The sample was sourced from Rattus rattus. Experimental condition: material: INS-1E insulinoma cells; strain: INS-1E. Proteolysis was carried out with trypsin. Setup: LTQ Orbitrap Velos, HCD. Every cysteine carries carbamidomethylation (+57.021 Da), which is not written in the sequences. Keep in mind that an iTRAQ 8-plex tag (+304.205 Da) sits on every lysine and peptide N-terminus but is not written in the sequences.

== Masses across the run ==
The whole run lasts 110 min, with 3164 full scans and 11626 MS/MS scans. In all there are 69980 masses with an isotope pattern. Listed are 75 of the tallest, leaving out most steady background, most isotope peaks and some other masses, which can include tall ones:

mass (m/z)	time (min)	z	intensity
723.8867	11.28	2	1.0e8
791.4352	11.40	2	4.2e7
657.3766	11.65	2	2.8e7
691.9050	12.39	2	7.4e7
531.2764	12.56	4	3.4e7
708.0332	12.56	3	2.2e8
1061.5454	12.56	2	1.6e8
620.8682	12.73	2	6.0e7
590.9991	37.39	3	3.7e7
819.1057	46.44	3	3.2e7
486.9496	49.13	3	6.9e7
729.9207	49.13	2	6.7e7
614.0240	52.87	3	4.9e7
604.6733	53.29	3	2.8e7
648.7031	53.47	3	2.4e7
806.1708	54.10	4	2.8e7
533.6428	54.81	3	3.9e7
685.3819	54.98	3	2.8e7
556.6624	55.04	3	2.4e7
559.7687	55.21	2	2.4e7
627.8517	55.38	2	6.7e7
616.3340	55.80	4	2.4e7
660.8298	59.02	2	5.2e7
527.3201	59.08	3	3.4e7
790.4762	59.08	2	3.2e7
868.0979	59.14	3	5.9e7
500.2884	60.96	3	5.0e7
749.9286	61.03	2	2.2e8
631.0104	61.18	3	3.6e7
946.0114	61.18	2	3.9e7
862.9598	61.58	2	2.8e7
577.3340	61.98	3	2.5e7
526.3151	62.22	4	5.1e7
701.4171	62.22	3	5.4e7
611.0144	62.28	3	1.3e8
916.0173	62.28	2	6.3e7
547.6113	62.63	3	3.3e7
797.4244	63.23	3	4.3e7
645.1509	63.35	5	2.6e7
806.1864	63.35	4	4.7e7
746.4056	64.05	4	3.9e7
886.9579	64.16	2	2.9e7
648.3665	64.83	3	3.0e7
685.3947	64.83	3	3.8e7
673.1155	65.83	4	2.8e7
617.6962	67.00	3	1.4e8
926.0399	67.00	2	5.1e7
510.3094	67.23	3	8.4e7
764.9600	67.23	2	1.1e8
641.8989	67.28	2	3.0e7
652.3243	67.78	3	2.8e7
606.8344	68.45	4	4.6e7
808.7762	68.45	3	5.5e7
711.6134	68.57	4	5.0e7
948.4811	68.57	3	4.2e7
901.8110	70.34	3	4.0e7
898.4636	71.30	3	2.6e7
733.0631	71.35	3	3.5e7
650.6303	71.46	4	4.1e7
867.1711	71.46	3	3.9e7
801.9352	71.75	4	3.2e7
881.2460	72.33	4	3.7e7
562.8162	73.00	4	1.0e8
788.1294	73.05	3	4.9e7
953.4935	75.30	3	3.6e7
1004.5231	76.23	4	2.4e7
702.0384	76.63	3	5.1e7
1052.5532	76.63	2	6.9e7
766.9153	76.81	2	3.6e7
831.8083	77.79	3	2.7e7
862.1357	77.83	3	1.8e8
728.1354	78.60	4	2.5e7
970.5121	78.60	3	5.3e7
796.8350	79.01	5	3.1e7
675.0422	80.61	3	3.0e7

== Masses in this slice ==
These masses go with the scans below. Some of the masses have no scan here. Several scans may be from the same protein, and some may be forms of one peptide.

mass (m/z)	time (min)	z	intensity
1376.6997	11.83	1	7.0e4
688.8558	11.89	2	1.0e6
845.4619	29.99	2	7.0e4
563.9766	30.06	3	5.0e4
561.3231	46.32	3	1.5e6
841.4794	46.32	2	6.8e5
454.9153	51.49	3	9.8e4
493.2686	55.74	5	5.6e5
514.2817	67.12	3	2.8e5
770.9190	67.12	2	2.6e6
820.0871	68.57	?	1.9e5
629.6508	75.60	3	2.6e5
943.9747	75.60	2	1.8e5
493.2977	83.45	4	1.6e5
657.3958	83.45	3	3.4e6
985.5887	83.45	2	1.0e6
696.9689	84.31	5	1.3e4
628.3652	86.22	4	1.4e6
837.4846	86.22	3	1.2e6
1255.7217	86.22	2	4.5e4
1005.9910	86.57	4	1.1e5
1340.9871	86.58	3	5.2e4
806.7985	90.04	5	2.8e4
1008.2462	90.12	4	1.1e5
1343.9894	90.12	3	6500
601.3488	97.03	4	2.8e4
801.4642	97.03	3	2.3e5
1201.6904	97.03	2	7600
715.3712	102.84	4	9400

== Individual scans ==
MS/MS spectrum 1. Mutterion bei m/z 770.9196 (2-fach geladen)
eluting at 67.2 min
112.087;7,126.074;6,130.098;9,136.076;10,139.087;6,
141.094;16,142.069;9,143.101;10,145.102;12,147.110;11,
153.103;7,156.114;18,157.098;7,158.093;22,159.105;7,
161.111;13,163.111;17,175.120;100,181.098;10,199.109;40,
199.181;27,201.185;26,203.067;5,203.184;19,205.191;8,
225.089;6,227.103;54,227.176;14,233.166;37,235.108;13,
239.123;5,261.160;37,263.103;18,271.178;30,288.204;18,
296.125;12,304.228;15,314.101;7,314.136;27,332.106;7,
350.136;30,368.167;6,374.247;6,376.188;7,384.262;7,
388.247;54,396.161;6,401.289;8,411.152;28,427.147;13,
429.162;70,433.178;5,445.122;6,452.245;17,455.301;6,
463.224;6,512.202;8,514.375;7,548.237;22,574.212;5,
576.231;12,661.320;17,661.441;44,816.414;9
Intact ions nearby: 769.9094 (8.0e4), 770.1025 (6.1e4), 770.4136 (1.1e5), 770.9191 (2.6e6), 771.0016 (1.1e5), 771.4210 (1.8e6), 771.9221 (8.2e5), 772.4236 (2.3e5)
Peaks accounted for: y1 (175.120) | int(PESD) (429.162) | y5 (661.441) | int(SDF) (350.136) | y2-NH3 (271.178) | int(PES) (314.136) | y1-NH3 (158.093) | y2 (288.204) | b1 (452.245) | int(PES-H2O) (296.125) | int(PESDF) (576.231) | b5-CH4SO (816.414) | y3 (401.289) | int(ESD-H2O) (314.101) | int(DFL) (376.188) | y3-NH3 (384.262) | int(ESD) (332.106) | immonium R-NH3 (112.087) | y4 (514.375) | int(FLI) (374.247) | int(SDFL) (463.224)
Match: M(ox)PESDFLIIR
Chance of being right: 99%
Not ruled out: none
Protein: Transcription initiation factor TFIID subunit (Taf1, A0A8I6A7M0, Rattus norvegicus)

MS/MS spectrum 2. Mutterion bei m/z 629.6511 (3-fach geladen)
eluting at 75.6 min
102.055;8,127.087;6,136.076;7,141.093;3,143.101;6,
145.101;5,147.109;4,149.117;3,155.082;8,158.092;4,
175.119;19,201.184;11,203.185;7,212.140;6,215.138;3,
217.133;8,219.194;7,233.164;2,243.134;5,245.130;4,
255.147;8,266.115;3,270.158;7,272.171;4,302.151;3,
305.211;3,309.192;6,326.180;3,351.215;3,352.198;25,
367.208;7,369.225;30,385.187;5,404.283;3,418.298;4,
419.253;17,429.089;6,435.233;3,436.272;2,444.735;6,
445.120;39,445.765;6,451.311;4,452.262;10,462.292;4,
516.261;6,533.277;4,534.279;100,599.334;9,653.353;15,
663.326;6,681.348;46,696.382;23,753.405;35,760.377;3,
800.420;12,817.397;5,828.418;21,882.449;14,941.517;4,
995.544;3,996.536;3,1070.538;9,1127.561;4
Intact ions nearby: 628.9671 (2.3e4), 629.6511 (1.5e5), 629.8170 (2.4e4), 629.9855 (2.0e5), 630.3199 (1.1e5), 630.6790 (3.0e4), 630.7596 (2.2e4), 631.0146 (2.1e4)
Peaks accounted for: b2 (534.279) | b3 (681.348) | y7-CH4SO (753.405) | y3 (369.225) | y3-NH3 (352.198) | y6-CH4SO (696.382) | b4 (828.418) | y1 (175.119) | b1 (419.253) | a3 (653.353) | y8-CH4SO (882.449) | a4 (800.420) | y4-CH4SO (452.262) | y5-CH4SO (599.334) | b6 (1070.538) | int(PF-CO) (217.133) | immonium E (102.055) | y2-NH3 (255.147) | int(GP) (155.082) | y4 (516.261) | y5 (663.326) | int(GP-CO) (127.087) | int(LE) (243.134) | y7 (817.397) | b7 (1127.561) | y2 (272.171) | int(PF) (245.130) | y1-NH3 (158.092) | cleaved tag (305.211) | int(LE-CO) (215.138) | y3-H2O (351.215) | y6 (760.377) | int(GPF) (302.151)
Match: NDFFLEGPFM(ox)PPR
Chance of being right: 99%
Not ruled out: none
Protein: Eukaryotic translation initiation factor 4 gamma 2 (Eif4g2, A0ABZ3NNC4, Rattus norvegicus)

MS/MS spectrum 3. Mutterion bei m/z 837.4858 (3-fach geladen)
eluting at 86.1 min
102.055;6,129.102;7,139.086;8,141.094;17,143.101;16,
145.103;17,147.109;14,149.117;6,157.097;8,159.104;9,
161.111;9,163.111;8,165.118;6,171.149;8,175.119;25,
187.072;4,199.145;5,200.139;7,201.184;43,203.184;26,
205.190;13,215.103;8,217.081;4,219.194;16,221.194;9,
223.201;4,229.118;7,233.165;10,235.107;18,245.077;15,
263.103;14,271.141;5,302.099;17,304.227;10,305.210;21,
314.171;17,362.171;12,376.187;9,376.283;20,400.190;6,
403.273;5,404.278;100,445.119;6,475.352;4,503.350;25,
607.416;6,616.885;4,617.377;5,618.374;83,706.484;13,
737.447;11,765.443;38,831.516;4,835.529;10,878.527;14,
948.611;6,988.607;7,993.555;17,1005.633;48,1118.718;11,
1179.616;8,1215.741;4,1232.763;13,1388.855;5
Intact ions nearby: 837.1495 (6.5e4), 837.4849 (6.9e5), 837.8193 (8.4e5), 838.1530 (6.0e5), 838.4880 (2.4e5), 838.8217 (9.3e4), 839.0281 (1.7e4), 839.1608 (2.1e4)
Peaks accounted for: b1 (404.278) | b3 (618.374) | y6 (1005.633) | b4 (765.443) | b2 (503.350) | y1 (175.119) | cleaved tag (305.210) | a1 (376.283) | int(DF-CO) (235.107) | b6 (993.555) | int(DEG) (302.099) | int(DE) (245.077) | int(DF) (263.103) | b5 (878.527) | y3 (706.484) | y8 (1232.763) | int(VDF) (362.171) | y7 (1118.718) | a4 (737.447) | y4 (835.529) | int(DFI) (376.187) | int(VD) (215.103) | int(GV) (157.097) | b8 (1179.616) | y6-NH3 (988.607) | int(ID) (229.118) | int(GV-CO) (129.102) | y5 (948.611) | immonium E (102.055) | y2 (607.416) | y10 (1388.855) | int(GVN) (271.141) | y8²⁺+i (617.377) | int(EG) (187.072) | y8-NH3 (1215.741) | y8²⁺ (616.885) | a2 (475.352) | int(DE-CO) (217.081)
Match: VVDFIDEGVNIGLEVKR
Chance of being right: 99%
Not ruled out: none
Protein: Serine hydroxymethyltransferase (Shmt2, A6HQW0, Rattus norvegicus)

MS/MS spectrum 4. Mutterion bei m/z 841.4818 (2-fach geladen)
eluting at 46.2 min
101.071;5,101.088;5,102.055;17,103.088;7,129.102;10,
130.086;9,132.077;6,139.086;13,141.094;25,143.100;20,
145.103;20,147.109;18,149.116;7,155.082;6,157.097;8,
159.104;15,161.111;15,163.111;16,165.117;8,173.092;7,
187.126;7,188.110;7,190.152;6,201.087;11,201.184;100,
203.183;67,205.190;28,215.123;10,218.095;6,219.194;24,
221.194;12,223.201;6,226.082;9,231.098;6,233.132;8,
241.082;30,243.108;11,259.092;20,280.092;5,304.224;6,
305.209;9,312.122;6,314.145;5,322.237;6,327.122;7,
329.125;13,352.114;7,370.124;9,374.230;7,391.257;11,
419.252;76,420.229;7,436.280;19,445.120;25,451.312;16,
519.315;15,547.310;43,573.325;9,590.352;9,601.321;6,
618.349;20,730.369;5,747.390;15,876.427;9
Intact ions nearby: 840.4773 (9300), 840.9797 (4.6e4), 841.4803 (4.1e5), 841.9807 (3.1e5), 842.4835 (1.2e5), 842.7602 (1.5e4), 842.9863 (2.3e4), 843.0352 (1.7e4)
Peaks accounted for: b1 (419.252) | b2 (547.310) | b3 (618.349) | immonium E (102.055) | y1 (451.312) | b4 (747.390) | a2 (519.315) | a1 (391.257) | cleaved tag (305.209) | a3 (590.352) | b5 (876.427) | b3-NH3 (601.321) | immonium Q (101.071) | b4-NH3 (730.369)
Match: NQAEEELIK
Chance of being right: 99%
Not ruled out: none
Protein: Myc box-dependent-interacting protein 1 (Bin1, O08839, Rattus norvegicus)

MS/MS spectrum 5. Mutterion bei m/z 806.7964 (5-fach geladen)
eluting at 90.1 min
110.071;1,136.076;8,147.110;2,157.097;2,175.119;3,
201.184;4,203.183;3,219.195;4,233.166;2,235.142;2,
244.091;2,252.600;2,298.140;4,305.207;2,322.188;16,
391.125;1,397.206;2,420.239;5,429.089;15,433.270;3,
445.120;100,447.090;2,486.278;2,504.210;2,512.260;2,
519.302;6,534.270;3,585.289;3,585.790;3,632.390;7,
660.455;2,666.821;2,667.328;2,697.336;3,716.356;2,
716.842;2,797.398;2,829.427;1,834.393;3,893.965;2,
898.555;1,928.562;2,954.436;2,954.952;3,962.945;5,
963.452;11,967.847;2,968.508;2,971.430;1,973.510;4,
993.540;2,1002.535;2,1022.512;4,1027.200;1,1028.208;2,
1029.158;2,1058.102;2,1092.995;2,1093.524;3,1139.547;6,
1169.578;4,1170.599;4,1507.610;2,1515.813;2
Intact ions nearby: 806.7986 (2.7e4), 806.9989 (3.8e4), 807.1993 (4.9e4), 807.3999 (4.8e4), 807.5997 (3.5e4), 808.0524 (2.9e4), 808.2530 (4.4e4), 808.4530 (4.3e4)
Peaks accounted for: y2 (322.188) | y17²⁺+i (963.452) | immonium Y (136.076) | b3 (632.390) | y9 (1139.547) | b2 (519.302) | y17²⁺ (962.945) | b1 (420.239) | b6 (1022.512) | b7 (1169.578) | b7+i (1170.599) | y4 (534.270) | y1 (175.119) | y6 (834.393) | y5 (697.336) | y25³⁺ (954.436) | cleaved tag (305.207) | y14-H2O²⁺ (797.398) | y19²⁺ (1092.995) | int(LM(ox)QD) (504.210) | immonium H (110.071) | int(M(ox)QD) (391.125) | y7 (971.430)
Match: DVLM(ox)QDFYVVESVFLPSEGSNLTPAHHYPDFR
Chance of being right: 90%
Not ruled out: none
Protein: Phosphatidylinositol 4-phosphate 5-kinase type-1 beta (Pip5k1b, Q5CZZ9, Rattus norvegicus)

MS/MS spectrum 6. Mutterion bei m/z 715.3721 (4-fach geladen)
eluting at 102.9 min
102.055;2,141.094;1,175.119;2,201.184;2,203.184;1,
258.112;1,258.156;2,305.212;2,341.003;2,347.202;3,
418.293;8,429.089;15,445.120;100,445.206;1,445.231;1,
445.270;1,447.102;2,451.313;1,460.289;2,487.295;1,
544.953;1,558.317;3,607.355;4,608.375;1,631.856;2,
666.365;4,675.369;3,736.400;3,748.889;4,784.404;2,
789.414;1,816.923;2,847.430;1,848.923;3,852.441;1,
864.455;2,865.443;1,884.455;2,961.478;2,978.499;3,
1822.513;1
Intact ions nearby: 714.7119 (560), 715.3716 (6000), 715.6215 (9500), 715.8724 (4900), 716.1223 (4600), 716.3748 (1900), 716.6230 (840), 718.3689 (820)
Peaks accounted for: b1 (418.293) | b9-H2O²⁺ (666.365) | y5 (607.355) | b10²⁺ (748.889) | b7²⁺ (558.317) | y8 (978.499) | b9²⁺ (675.369) | b12²⁺ (848.923) | y6 (736.400) | y3 (347.202) | b8²⁺ (631.856) | y1 (175.119) | cleaved tag (305.212) | y2-H2O (258.156) | b11²⁺ (784.404) | y4 (460.289) | b13²⁺ (884.455) | immonium E (102.055) | y8-NH3 (961.478) | y7 (864.455) | y7-NH3 (847.430)
Match: LPSERLDFSM(ox)AEALNQEFLATR
Chance of being right: 99%
Not ruled out: none
Protein: Peripherin (Prph, P21807, Rattus norvegicus)

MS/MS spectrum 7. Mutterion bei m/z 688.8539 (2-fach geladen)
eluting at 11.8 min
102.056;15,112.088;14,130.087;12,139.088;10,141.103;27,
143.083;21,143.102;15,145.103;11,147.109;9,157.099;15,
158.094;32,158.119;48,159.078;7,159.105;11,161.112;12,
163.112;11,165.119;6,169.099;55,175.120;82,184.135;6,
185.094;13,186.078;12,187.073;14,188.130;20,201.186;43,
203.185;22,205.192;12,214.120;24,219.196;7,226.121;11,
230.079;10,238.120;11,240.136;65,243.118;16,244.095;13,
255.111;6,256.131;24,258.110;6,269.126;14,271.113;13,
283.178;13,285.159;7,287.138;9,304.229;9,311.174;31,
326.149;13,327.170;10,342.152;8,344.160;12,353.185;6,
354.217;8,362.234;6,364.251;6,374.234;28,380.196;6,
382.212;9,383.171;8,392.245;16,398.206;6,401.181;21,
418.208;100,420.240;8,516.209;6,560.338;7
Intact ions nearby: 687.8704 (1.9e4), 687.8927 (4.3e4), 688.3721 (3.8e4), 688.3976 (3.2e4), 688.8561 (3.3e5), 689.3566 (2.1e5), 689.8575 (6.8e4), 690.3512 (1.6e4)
Peaks accounted for: y4 (418.208) | y1 (175.120) | int(PAA) (240.136) | y1-NH3 (158.094) | int(PAAA) (311.174) | int(AAA) (214.120) | y4-NH3 (401.181) | b1 (392.245) | immonium E (102.056) | immonium R-NH3 (112.088) | int(ADG) (244.095) | y3-NH3 (344.160) | int(DGG) (230.079) | int(PAAAA) (382.212) | y2-NH3 (287.138) | b3 (560.338) | int(AAAA) (285.159) | int(AAD) (258.110) | y5-NH3 (516.209) | a1 (364.251)
Match: SPAAAAADGGER
Chance of being right: 90%
Not ruled out: none
Protein: Nuclear envelope pore membrane protein POM 121 (Pom121, P52591, Rattus norvegicus)

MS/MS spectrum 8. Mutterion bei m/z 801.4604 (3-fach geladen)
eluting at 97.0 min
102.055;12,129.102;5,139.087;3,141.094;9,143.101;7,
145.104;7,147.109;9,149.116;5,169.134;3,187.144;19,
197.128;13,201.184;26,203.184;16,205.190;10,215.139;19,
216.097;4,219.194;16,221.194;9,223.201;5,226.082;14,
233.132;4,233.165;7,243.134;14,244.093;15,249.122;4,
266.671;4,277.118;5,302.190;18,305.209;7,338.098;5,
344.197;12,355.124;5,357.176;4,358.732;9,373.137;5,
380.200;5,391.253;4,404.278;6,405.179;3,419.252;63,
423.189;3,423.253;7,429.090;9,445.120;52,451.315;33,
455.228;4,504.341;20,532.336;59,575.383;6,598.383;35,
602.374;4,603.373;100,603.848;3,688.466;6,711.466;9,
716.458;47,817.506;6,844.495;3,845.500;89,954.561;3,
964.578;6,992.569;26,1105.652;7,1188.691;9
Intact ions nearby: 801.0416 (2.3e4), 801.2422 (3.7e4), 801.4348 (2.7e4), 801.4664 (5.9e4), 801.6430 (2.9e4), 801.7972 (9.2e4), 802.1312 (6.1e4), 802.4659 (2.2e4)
Peaks accounted for: b3 (603.373) | b5 (845.500) | b1 (419.252) | b2 (532.336) | b4 (716.458) | y2 (598.383) | y1 (451.315) | b6 (992.569) | a2 (504.341) | int(LT-CO) (187.144) | int(LT) (215.139) | int(EN) (244.093) | int(IE) (243.134) | int(EN-H2O) (226.082) | int(LT-H2O) (197.128) | immonium E (102.055) | y3 (711.466) | b8-H2O (1188.691) | b7 (1105.652) | cleaved tag (305.209) | a4 (688.466) | a6 (964.578) | a3 (575.383) | a5 (817.506) | int(ENE-H2O) (355.124) | int(EF) (277.118) | int(ENE) (373.137) | int(EN-CO) (216.097) | int(EF-CO) (249.122) | int(LEN) (357.176)
Match: NIAIEFLTLENEIFK
Chance of being right: 99%
Not ruled out: none
Protein: Structural maintenance of chromosomes protein (Smc4, A0A8I5ZMN6, Rattus norvegicus)

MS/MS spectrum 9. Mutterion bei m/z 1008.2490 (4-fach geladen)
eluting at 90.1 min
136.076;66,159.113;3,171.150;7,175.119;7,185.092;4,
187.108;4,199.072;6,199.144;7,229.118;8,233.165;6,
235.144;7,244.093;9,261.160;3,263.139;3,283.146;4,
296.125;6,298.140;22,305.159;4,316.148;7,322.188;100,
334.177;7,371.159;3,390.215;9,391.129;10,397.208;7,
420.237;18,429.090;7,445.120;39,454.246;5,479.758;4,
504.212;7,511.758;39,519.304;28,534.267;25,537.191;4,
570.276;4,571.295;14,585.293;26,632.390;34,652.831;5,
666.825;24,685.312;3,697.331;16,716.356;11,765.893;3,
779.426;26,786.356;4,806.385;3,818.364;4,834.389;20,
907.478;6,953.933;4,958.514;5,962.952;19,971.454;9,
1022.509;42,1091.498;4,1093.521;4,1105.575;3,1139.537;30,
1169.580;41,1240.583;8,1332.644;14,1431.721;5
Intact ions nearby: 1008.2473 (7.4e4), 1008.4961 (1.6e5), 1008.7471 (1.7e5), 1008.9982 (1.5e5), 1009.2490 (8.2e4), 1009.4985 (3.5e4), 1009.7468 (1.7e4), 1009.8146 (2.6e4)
Same neutral mass as scan 5, in a different charge state and at about the same time. Recurring here: that scan's b7, y1, y2, y4, y5, y6, y9 and y17²⁺.
Peaks accounted for: y2 (322.188) | immonium Y (136.076) | b6 (1022.509) | b7 (1169.580) | b3 (632.390) | y9 (1139.537) | b2 (519.304) | b4 (779.426) | y4 (534.267) | int(VES-H2O) (298.140) | y6 (834.389) | y17²⁺ (962.952) | b1 (420.237) | y5 (697.331) | b8 (1332.644) | int(M(ox)QD) (391.129) | y7 (971.454) | int(QD) (244.093) | y10 (1240.583) | int(VE) (229.118) | int(VV) (199.144) | int(VV-CO) (171.150) | int(VES) (316.148) | int(LM(ox)QD) (504.212) | int(YV-CO) (235.144) | y1 (175.119) | int(SVF) (334.177) | b5 (907.478) | int(FL-CO) (233.165) | b9 (1431.721) | b6-CH4SO (958.514) | int(SV) (187.108) | y17-H2O²⁺ (953.933) | y9²⁺ (570.276) | y2-NH3 (305.159) | int(PS) (185.092) | int(FL) (261.160) | int(YV) (263.139) | y14²⁺ (806.385) | b7-CH4SO (1105.575) | int(SV-CO) (159.113) | int(PSEG) (371.159)
Match: DVLM(ox)QDFYVVESVFLPSEGSNLTPAHHYPDFR
Chance of being right: 99%
Not ruled out: none
Protein: Phosphatidylinositol 4-phosphate 5-kinase type-1 beta (Pip5k1b, Q5CZZ9, Rattus norvegicus)

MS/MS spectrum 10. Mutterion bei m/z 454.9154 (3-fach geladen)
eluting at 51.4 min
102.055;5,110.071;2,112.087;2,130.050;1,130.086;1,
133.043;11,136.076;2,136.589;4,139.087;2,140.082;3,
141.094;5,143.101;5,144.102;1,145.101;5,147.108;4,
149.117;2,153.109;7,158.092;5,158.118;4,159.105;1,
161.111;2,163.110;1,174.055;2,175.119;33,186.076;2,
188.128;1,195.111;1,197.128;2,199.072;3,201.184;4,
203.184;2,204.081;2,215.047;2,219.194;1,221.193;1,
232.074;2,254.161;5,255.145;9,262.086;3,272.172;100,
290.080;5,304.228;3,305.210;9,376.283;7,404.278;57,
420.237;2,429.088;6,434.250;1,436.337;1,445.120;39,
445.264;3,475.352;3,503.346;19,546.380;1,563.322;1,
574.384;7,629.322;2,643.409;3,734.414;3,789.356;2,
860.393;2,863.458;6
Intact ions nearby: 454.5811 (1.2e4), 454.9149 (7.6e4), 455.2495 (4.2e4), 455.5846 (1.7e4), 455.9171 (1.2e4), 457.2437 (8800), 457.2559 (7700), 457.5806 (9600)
Peaks accounted for: y2 (272.172) | b1 (404.278) | y1 (175.119) | b2 (503.346) | immonium C(cam) (133.043) | y2-NH3 (255.145) | cleaved tag (305.210) | b3 (574.384) | a1 (376.283) | b5 (863.458) | immonium E (102.055) | int(CE) (290.080) | y1-NH3 (158.092) | y2-H2O (254.161) | y2²⁺ (136.589) | int(CE-CO) (262.086) | b4 (734.414) | a2 (475.352) | int(AC) (232.074) | y6 (789.356) | y5 (629.322) | immonium R-NH3 (112.087) | int(AC-CO) (204.081) | y7 (860.393)
Match: VVACELDPR
Chance of being right: 99%
Not ruled out: none
Protein: rRNA adenine N(6)-methyltransferase (Dimt1, B0BN90, Rattus norvegicus)

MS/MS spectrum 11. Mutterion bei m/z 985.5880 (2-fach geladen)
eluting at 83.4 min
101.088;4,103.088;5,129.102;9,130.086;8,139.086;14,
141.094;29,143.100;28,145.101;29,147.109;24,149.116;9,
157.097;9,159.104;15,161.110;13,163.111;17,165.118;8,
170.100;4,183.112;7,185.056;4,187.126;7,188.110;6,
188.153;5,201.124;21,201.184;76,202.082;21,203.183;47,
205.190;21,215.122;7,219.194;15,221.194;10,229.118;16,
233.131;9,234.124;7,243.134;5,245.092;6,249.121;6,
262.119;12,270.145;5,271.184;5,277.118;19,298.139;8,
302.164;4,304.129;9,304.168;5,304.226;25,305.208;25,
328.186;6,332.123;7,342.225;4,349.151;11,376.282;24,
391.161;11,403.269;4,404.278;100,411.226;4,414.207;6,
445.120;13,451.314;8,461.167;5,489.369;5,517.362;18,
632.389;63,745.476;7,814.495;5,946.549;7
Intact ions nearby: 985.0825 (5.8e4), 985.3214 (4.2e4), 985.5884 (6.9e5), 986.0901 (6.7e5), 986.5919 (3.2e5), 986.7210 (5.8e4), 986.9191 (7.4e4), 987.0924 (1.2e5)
Peaks accounted for: b1 (404.278) | b3 (632.389) | cleaved tag (305.208) | a1 (376.282) | b2 (517.362) | int(SNF) (349.151) | int(NFE) (391.161) | y1 (451.314) | b4 (745.476) | b6 (946.549) | b5-H2O (814.495) | a2 (489.369)
Match: VLDLSNFEILAK
Chance of being right: 99%
Not ruled out: none
Protein: Dual E2 ubiquitin-conjugating enzyme/E3 ubiquitin-protein ligase BIRC6 (Birc6, A0A0G2JZ53, Rattus norvegicus)

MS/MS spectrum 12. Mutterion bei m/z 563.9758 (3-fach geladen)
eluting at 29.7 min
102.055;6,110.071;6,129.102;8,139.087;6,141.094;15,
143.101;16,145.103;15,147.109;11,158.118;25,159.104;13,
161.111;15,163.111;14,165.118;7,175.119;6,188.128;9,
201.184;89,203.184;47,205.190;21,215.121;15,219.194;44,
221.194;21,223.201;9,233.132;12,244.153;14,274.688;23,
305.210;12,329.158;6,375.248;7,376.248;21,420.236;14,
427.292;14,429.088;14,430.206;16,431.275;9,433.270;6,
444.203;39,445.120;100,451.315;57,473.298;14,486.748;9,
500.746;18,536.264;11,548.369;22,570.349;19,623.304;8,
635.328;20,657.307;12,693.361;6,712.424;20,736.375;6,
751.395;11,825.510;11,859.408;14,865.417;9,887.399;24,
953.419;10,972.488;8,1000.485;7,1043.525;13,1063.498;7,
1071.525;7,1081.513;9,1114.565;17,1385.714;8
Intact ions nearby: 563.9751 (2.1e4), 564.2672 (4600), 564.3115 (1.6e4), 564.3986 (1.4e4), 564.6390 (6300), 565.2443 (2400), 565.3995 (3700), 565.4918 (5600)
Peaks accounted for: y1 (451.315) | b6 (887.399) | y2²⁺ (274.688) | y2 (548.369) | b1 (376.248) | b4 (635.328) | a6 (859.408) | a8 (1043.525) | cleaved tag (305.210) | a7 (972.488) | b7 (1000.485) | b8 (1071.525) | b2 (433.270) | b5 (736.375)
Match: AGSDTELAAPK plus a sodium ion in place of a proton (+21.982 Da), site not determined
Chance of being right: 90%
Not ruled out: none
Protein: Fatty acid synthase (Fasn, P12785, Rattus norvegicus)

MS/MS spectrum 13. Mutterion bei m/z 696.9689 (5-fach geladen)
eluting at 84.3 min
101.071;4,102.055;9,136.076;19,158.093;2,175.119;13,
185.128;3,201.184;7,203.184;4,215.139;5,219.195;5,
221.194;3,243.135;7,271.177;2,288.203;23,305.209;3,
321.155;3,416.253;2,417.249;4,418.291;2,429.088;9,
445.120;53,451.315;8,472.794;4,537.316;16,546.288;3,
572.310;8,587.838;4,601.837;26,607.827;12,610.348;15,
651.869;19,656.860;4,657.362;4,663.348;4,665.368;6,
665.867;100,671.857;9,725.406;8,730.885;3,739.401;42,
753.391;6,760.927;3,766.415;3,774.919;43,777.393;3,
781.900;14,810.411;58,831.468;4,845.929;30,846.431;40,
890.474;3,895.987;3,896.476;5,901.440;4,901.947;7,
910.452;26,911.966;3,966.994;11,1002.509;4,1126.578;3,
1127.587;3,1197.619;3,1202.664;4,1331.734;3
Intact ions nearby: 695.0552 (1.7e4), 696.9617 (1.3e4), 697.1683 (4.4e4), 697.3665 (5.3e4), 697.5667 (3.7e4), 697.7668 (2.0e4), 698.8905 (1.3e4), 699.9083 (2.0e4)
Peaks accounted for: b8²⁺ (665.867) | y15²⁺ (810.411) | b10²⁺ (774.919) | b9²⁺ (739.401) | y16²⁺+i (846.431) | y16²⁺ (845.929) | y17²⁺ (910.452) | b7²⁺ (601.837) | y2 (288.203) | immonium Y (136.076) | b6²⁺ (537.316) | y14²⁺ (781.900) | y1 (175.119) | y11²⁺ (607.827) | y18²⁺ (966.994) | y12²⁺ (671.857) | immonium E (102.055) | y10²⁺ (572.310) | int(EL) (243.135) | y17-H2O²⁺+i (901.947) | y13²⁺ (753.391) | int(EL-CO) (215.139) | b12²⁺+i (896.476) | immonium Q (101.071) | b8-H2O²⁺+i (657.362) | y3 (417.249) | b8-H2O²⁺ (656.860) | b7 (1202.664) | y17-H2O²⁺ (901.440) | y19²⁺ (1002.509) | y12-NH3²⁺ (663.348) | b5²⁺ (472.794) | y10-NH3+i (1127.587) | y4 (546.288) | int(AL) (185.128) | y10-NH3 (1126.578) | b12²⁺ (895.987) | y11-NH3 (1197.619) | cleaved tag (305.209) | b9-NH3²⁺ (730.885) | b4²⁺ (416.253) | y1-NH3 (158.093) | y2-NH3 (271.177)
Match: QLRELEEQFALEAGGYQAGAARLEEELR
Chance of being right: 90%
Not ruled out: none
Protein: Peripherin (Prph, P21807, Rattus norvegicus)

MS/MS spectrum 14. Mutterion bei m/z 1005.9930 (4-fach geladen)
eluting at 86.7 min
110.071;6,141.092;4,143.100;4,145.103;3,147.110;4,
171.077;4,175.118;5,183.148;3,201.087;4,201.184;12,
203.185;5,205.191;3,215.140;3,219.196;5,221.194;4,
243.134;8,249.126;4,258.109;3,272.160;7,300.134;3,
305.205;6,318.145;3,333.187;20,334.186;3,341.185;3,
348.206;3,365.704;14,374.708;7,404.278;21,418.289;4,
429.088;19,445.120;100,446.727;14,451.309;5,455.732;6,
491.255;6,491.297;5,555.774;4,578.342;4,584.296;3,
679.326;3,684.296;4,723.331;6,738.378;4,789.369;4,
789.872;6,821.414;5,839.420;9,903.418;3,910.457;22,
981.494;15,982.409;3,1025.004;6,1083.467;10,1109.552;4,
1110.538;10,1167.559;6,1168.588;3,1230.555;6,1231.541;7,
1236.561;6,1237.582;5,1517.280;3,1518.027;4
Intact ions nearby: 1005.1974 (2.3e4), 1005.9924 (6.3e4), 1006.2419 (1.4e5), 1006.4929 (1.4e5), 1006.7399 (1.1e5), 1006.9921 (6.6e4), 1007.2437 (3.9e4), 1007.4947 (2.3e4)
Peaks accounted for: b6 (910.457) | b1 (404.278) | y3 (333.187) | b7 (981.494) | y10 (1083.467) | b8 (1110.538) | b5 (839.420) | y11+i (1231.541) | int(LTG) (272.160) | y14²⁺+i (789.872) | y7 (723.331) | b10-H2O (1236.561) | immonium H (110.071) | b9 (1167.559) | y11 (1230.555) | b5-H2O (821.414) | y1 (175.118) | b10-H2O+i (1237.582) | b4 (738.378) | b3 (578.342) | y12²⁺ (684.296) | y14²⁺ (789.369) | y20²⁺ (1109.552) | y9 (982.409) | y3+i (334.186) | int(AEG) (258.109) | y16²⁺ (903.418) | int(PLH) (348.206)
Match: VSSCTAAEGSFTSLTGLLEVEPLHFTCVSTSDGTR
Chance of being right: 99%
Not ruled out: none
Protein: Dual E2 ubiquitin-conjugating enzyme/E3 ubiquitin-protein ligase BIRC6 (Birc6, A0A0G2JZ53, Rattus norvegicus)

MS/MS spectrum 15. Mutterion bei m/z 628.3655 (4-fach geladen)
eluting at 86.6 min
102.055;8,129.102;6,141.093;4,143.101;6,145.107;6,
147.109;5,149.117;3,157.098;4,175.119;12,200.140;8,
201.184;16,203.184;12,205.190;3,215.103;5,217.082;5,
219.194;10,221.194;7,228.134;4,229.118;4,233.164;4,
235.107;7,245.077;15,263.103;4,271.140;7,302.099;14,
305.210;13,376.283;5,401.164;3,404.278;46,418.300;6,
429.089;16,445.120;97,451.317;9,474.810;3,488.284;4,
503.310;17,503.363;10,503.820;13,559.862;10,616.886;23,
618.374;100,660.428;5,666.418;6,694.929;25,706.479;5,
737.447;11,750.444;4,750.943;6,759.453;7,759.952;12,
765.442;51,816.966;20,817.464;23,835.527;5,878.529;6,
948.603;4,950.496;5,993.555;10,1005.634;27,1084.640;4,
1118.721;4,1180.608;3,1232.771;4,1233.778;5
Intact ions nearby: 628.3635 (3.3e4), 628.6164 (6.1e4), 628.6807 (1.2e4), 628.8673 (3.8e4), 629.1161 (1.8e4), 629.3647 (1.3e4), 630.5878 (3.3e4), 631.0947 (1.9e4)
The same neutral mass as scan 3, at another charge and at about the same time. Shared peaks include that scan's y1, y3, y4, y5, y6, y7, y8 and y8²⁺.
Peaks accounted for: b3 (618.374) | b4 (765.442) | b1 (404.278) | y6 (1005.634) | y10²⁺ (694.929) | y12²⁺+i (817.464) | y8²⁺ (616.886) | y12²⁺ (816.966) | int(DE) (245.077) | int(DEG) (302.099) | cleaved tag (305.210) | y1 (175.119) | y11²⁺+i (759.952) | a4 (737.447) | y7²⁺ (559.862) | b6 (993.555) | int(NI-CO) (200.140) | immonium E (102.055) | y11²⁺ (759.453) | int(DF-CO) (235.107) | int(GVN) (271.140) | int(GV-CO) (129.102) | y9²⁺ (666.418) | b5 (878.529) | y11-NH3²⁺ (750.943) | a1 (376.283) | y8+i (1233.778) | y4 (835.527) | int(DE-CO) (217.082) | int(VD) (215.103) | y3 (706.479) | int(GV) (157.098) | int(DF) (263.103) | int(NI) (228.134) | y8 (1232.771) | y5 (948.603) | int(ID) (229.118) | y7 (1118.721) | y11-H2O²⁺ (750.444) | int(DEGV) (401.164) | y5²⁺ (474.810)
Match: VVDFIDEGVNIGLEVKR
Chance of being right: 99%
Not ruled out: none
Protein: Serine hydroxymethyltransferase (Shmt2, A6HQW0, Rattus norvegicus)

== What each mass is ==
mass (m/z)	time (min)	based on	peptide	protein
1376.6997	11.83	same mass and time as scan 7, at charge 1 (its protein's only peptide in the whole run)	SPAAAAADGGER	Pom121 (rests on one peptide)
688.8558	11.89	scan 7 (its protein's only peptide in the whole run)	SPAAAAADGGER	Pom121 (rests on one peptide)
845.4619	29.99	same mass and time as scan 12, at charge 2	AGSDTELAAPK plus a sodium ion in place of a proton (+21.982 Da), site not determined	Fasn
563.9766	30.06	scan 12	AGSDTELAAPK + a sodium ion in place of a proton (+21.982 Da) (site open)	Fasn
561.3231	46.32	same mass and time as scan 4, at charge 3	NQAEEELIK	Bin1
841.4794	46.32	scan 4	NQAEEELIK	Bin1
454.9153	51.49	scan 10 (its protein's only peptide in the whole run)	VVACELDPR	Dimt1 (rests on one peptide)
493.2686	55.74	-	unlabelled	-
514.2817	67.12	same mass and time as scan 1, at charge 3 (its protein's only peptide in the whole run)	M(ox)PESDFLIIR	Taf1 (rests on one peptide)
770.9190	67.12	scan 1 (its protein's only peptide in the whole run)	M(ox)PESDFLIIR	Taf1 (rests on one peptide)
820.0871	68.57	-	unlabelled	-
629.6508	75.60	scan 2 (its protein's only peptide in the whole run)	NDFFLEGPFM(ox)PPR	Eif4g2 (rests on one peptide)
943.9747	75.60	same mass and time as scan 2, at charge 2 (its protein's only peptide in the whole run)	NDFFLEGPFM(ox)PPR	Eif4g2 (rests on one peptide)
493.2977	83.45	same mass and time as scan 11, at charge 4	VLDLSNFEILAK	Birc6
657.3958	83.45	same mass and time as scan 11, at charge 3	VLDLSNFEILAK	Birc6
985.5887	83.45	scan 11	VLDLSNFEILAK	Birc6
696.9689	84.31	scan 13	QLRELEEQFALEAGGYQAGAARLEEELR	Prph
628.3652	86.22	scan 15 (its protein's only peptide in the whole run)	VVDFIDEGVNIGLEVKR	Shmt2 (rests on one peptide)
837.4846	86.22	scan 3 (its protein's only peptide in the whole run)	VVDFIDEGVNIGLEVKR	Shmt2 (rests on one peptide)
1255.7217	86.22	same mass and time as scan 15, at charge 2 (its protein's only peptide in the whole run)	VVDFIDEGVNIGLEVKR	Shmt2 (rests on one peptide)
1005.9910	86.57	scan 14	VSSCTAAEGSFTSLTGLLEVEPLHFTCVSTSDGTR	Birc6
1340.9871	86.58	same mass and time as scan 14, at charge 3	VSSCTAAEGSFTSLTGLLEVEPLHFTCVSTSDGTR	Birc6
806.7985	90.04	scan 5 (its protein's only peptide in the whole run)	DVLM(ox)QDFYVVESVFLPSEGSNLTPAHHYPDFR	Pip5k1b (rests on one peptide)
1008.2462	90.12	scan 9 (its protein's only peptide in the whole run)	DVLM(ox)QDFYVVESVFLPSEGSNLTPAHHYPDFR	Pip5k1b (rests on one peptide)
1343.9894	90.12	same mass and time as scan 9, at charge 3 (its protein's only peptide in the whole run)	DVLM(ox)QDFYVVESVFLPSEGSNLTPAHHYPDFR	Pip5k1b (rests on one peptide)
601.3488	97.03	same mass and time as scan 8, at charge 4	NIAIEFLTLENEIFK	Smc4
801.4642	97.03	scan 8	NIAIEFLTLENEIFK	Smc4
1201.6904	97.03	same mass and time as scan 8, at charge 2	NIAIEFLTLENEIFK	Smc4
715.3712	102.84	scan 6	LPSERLDFSM(ox)AEALNQEFLATR	Prph

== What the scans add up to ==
- Scans 6 and 13: 2 peptides of Peripherin (Prph, P21807, Rattus norvegicus). These scans cover residues 70-91 and 336-363 of its 468 residues.
- Scans 11 and 14: 2 peptides of Dual E2 ubiquitin-conjugating enzyme/E3 ubiquitin-protein ligase BIRC6 (Birc6, A0A0G2JZ53, Rattus norvegicus). These scans cover residues 974-985 and 1618-1652 of its 4949 residues.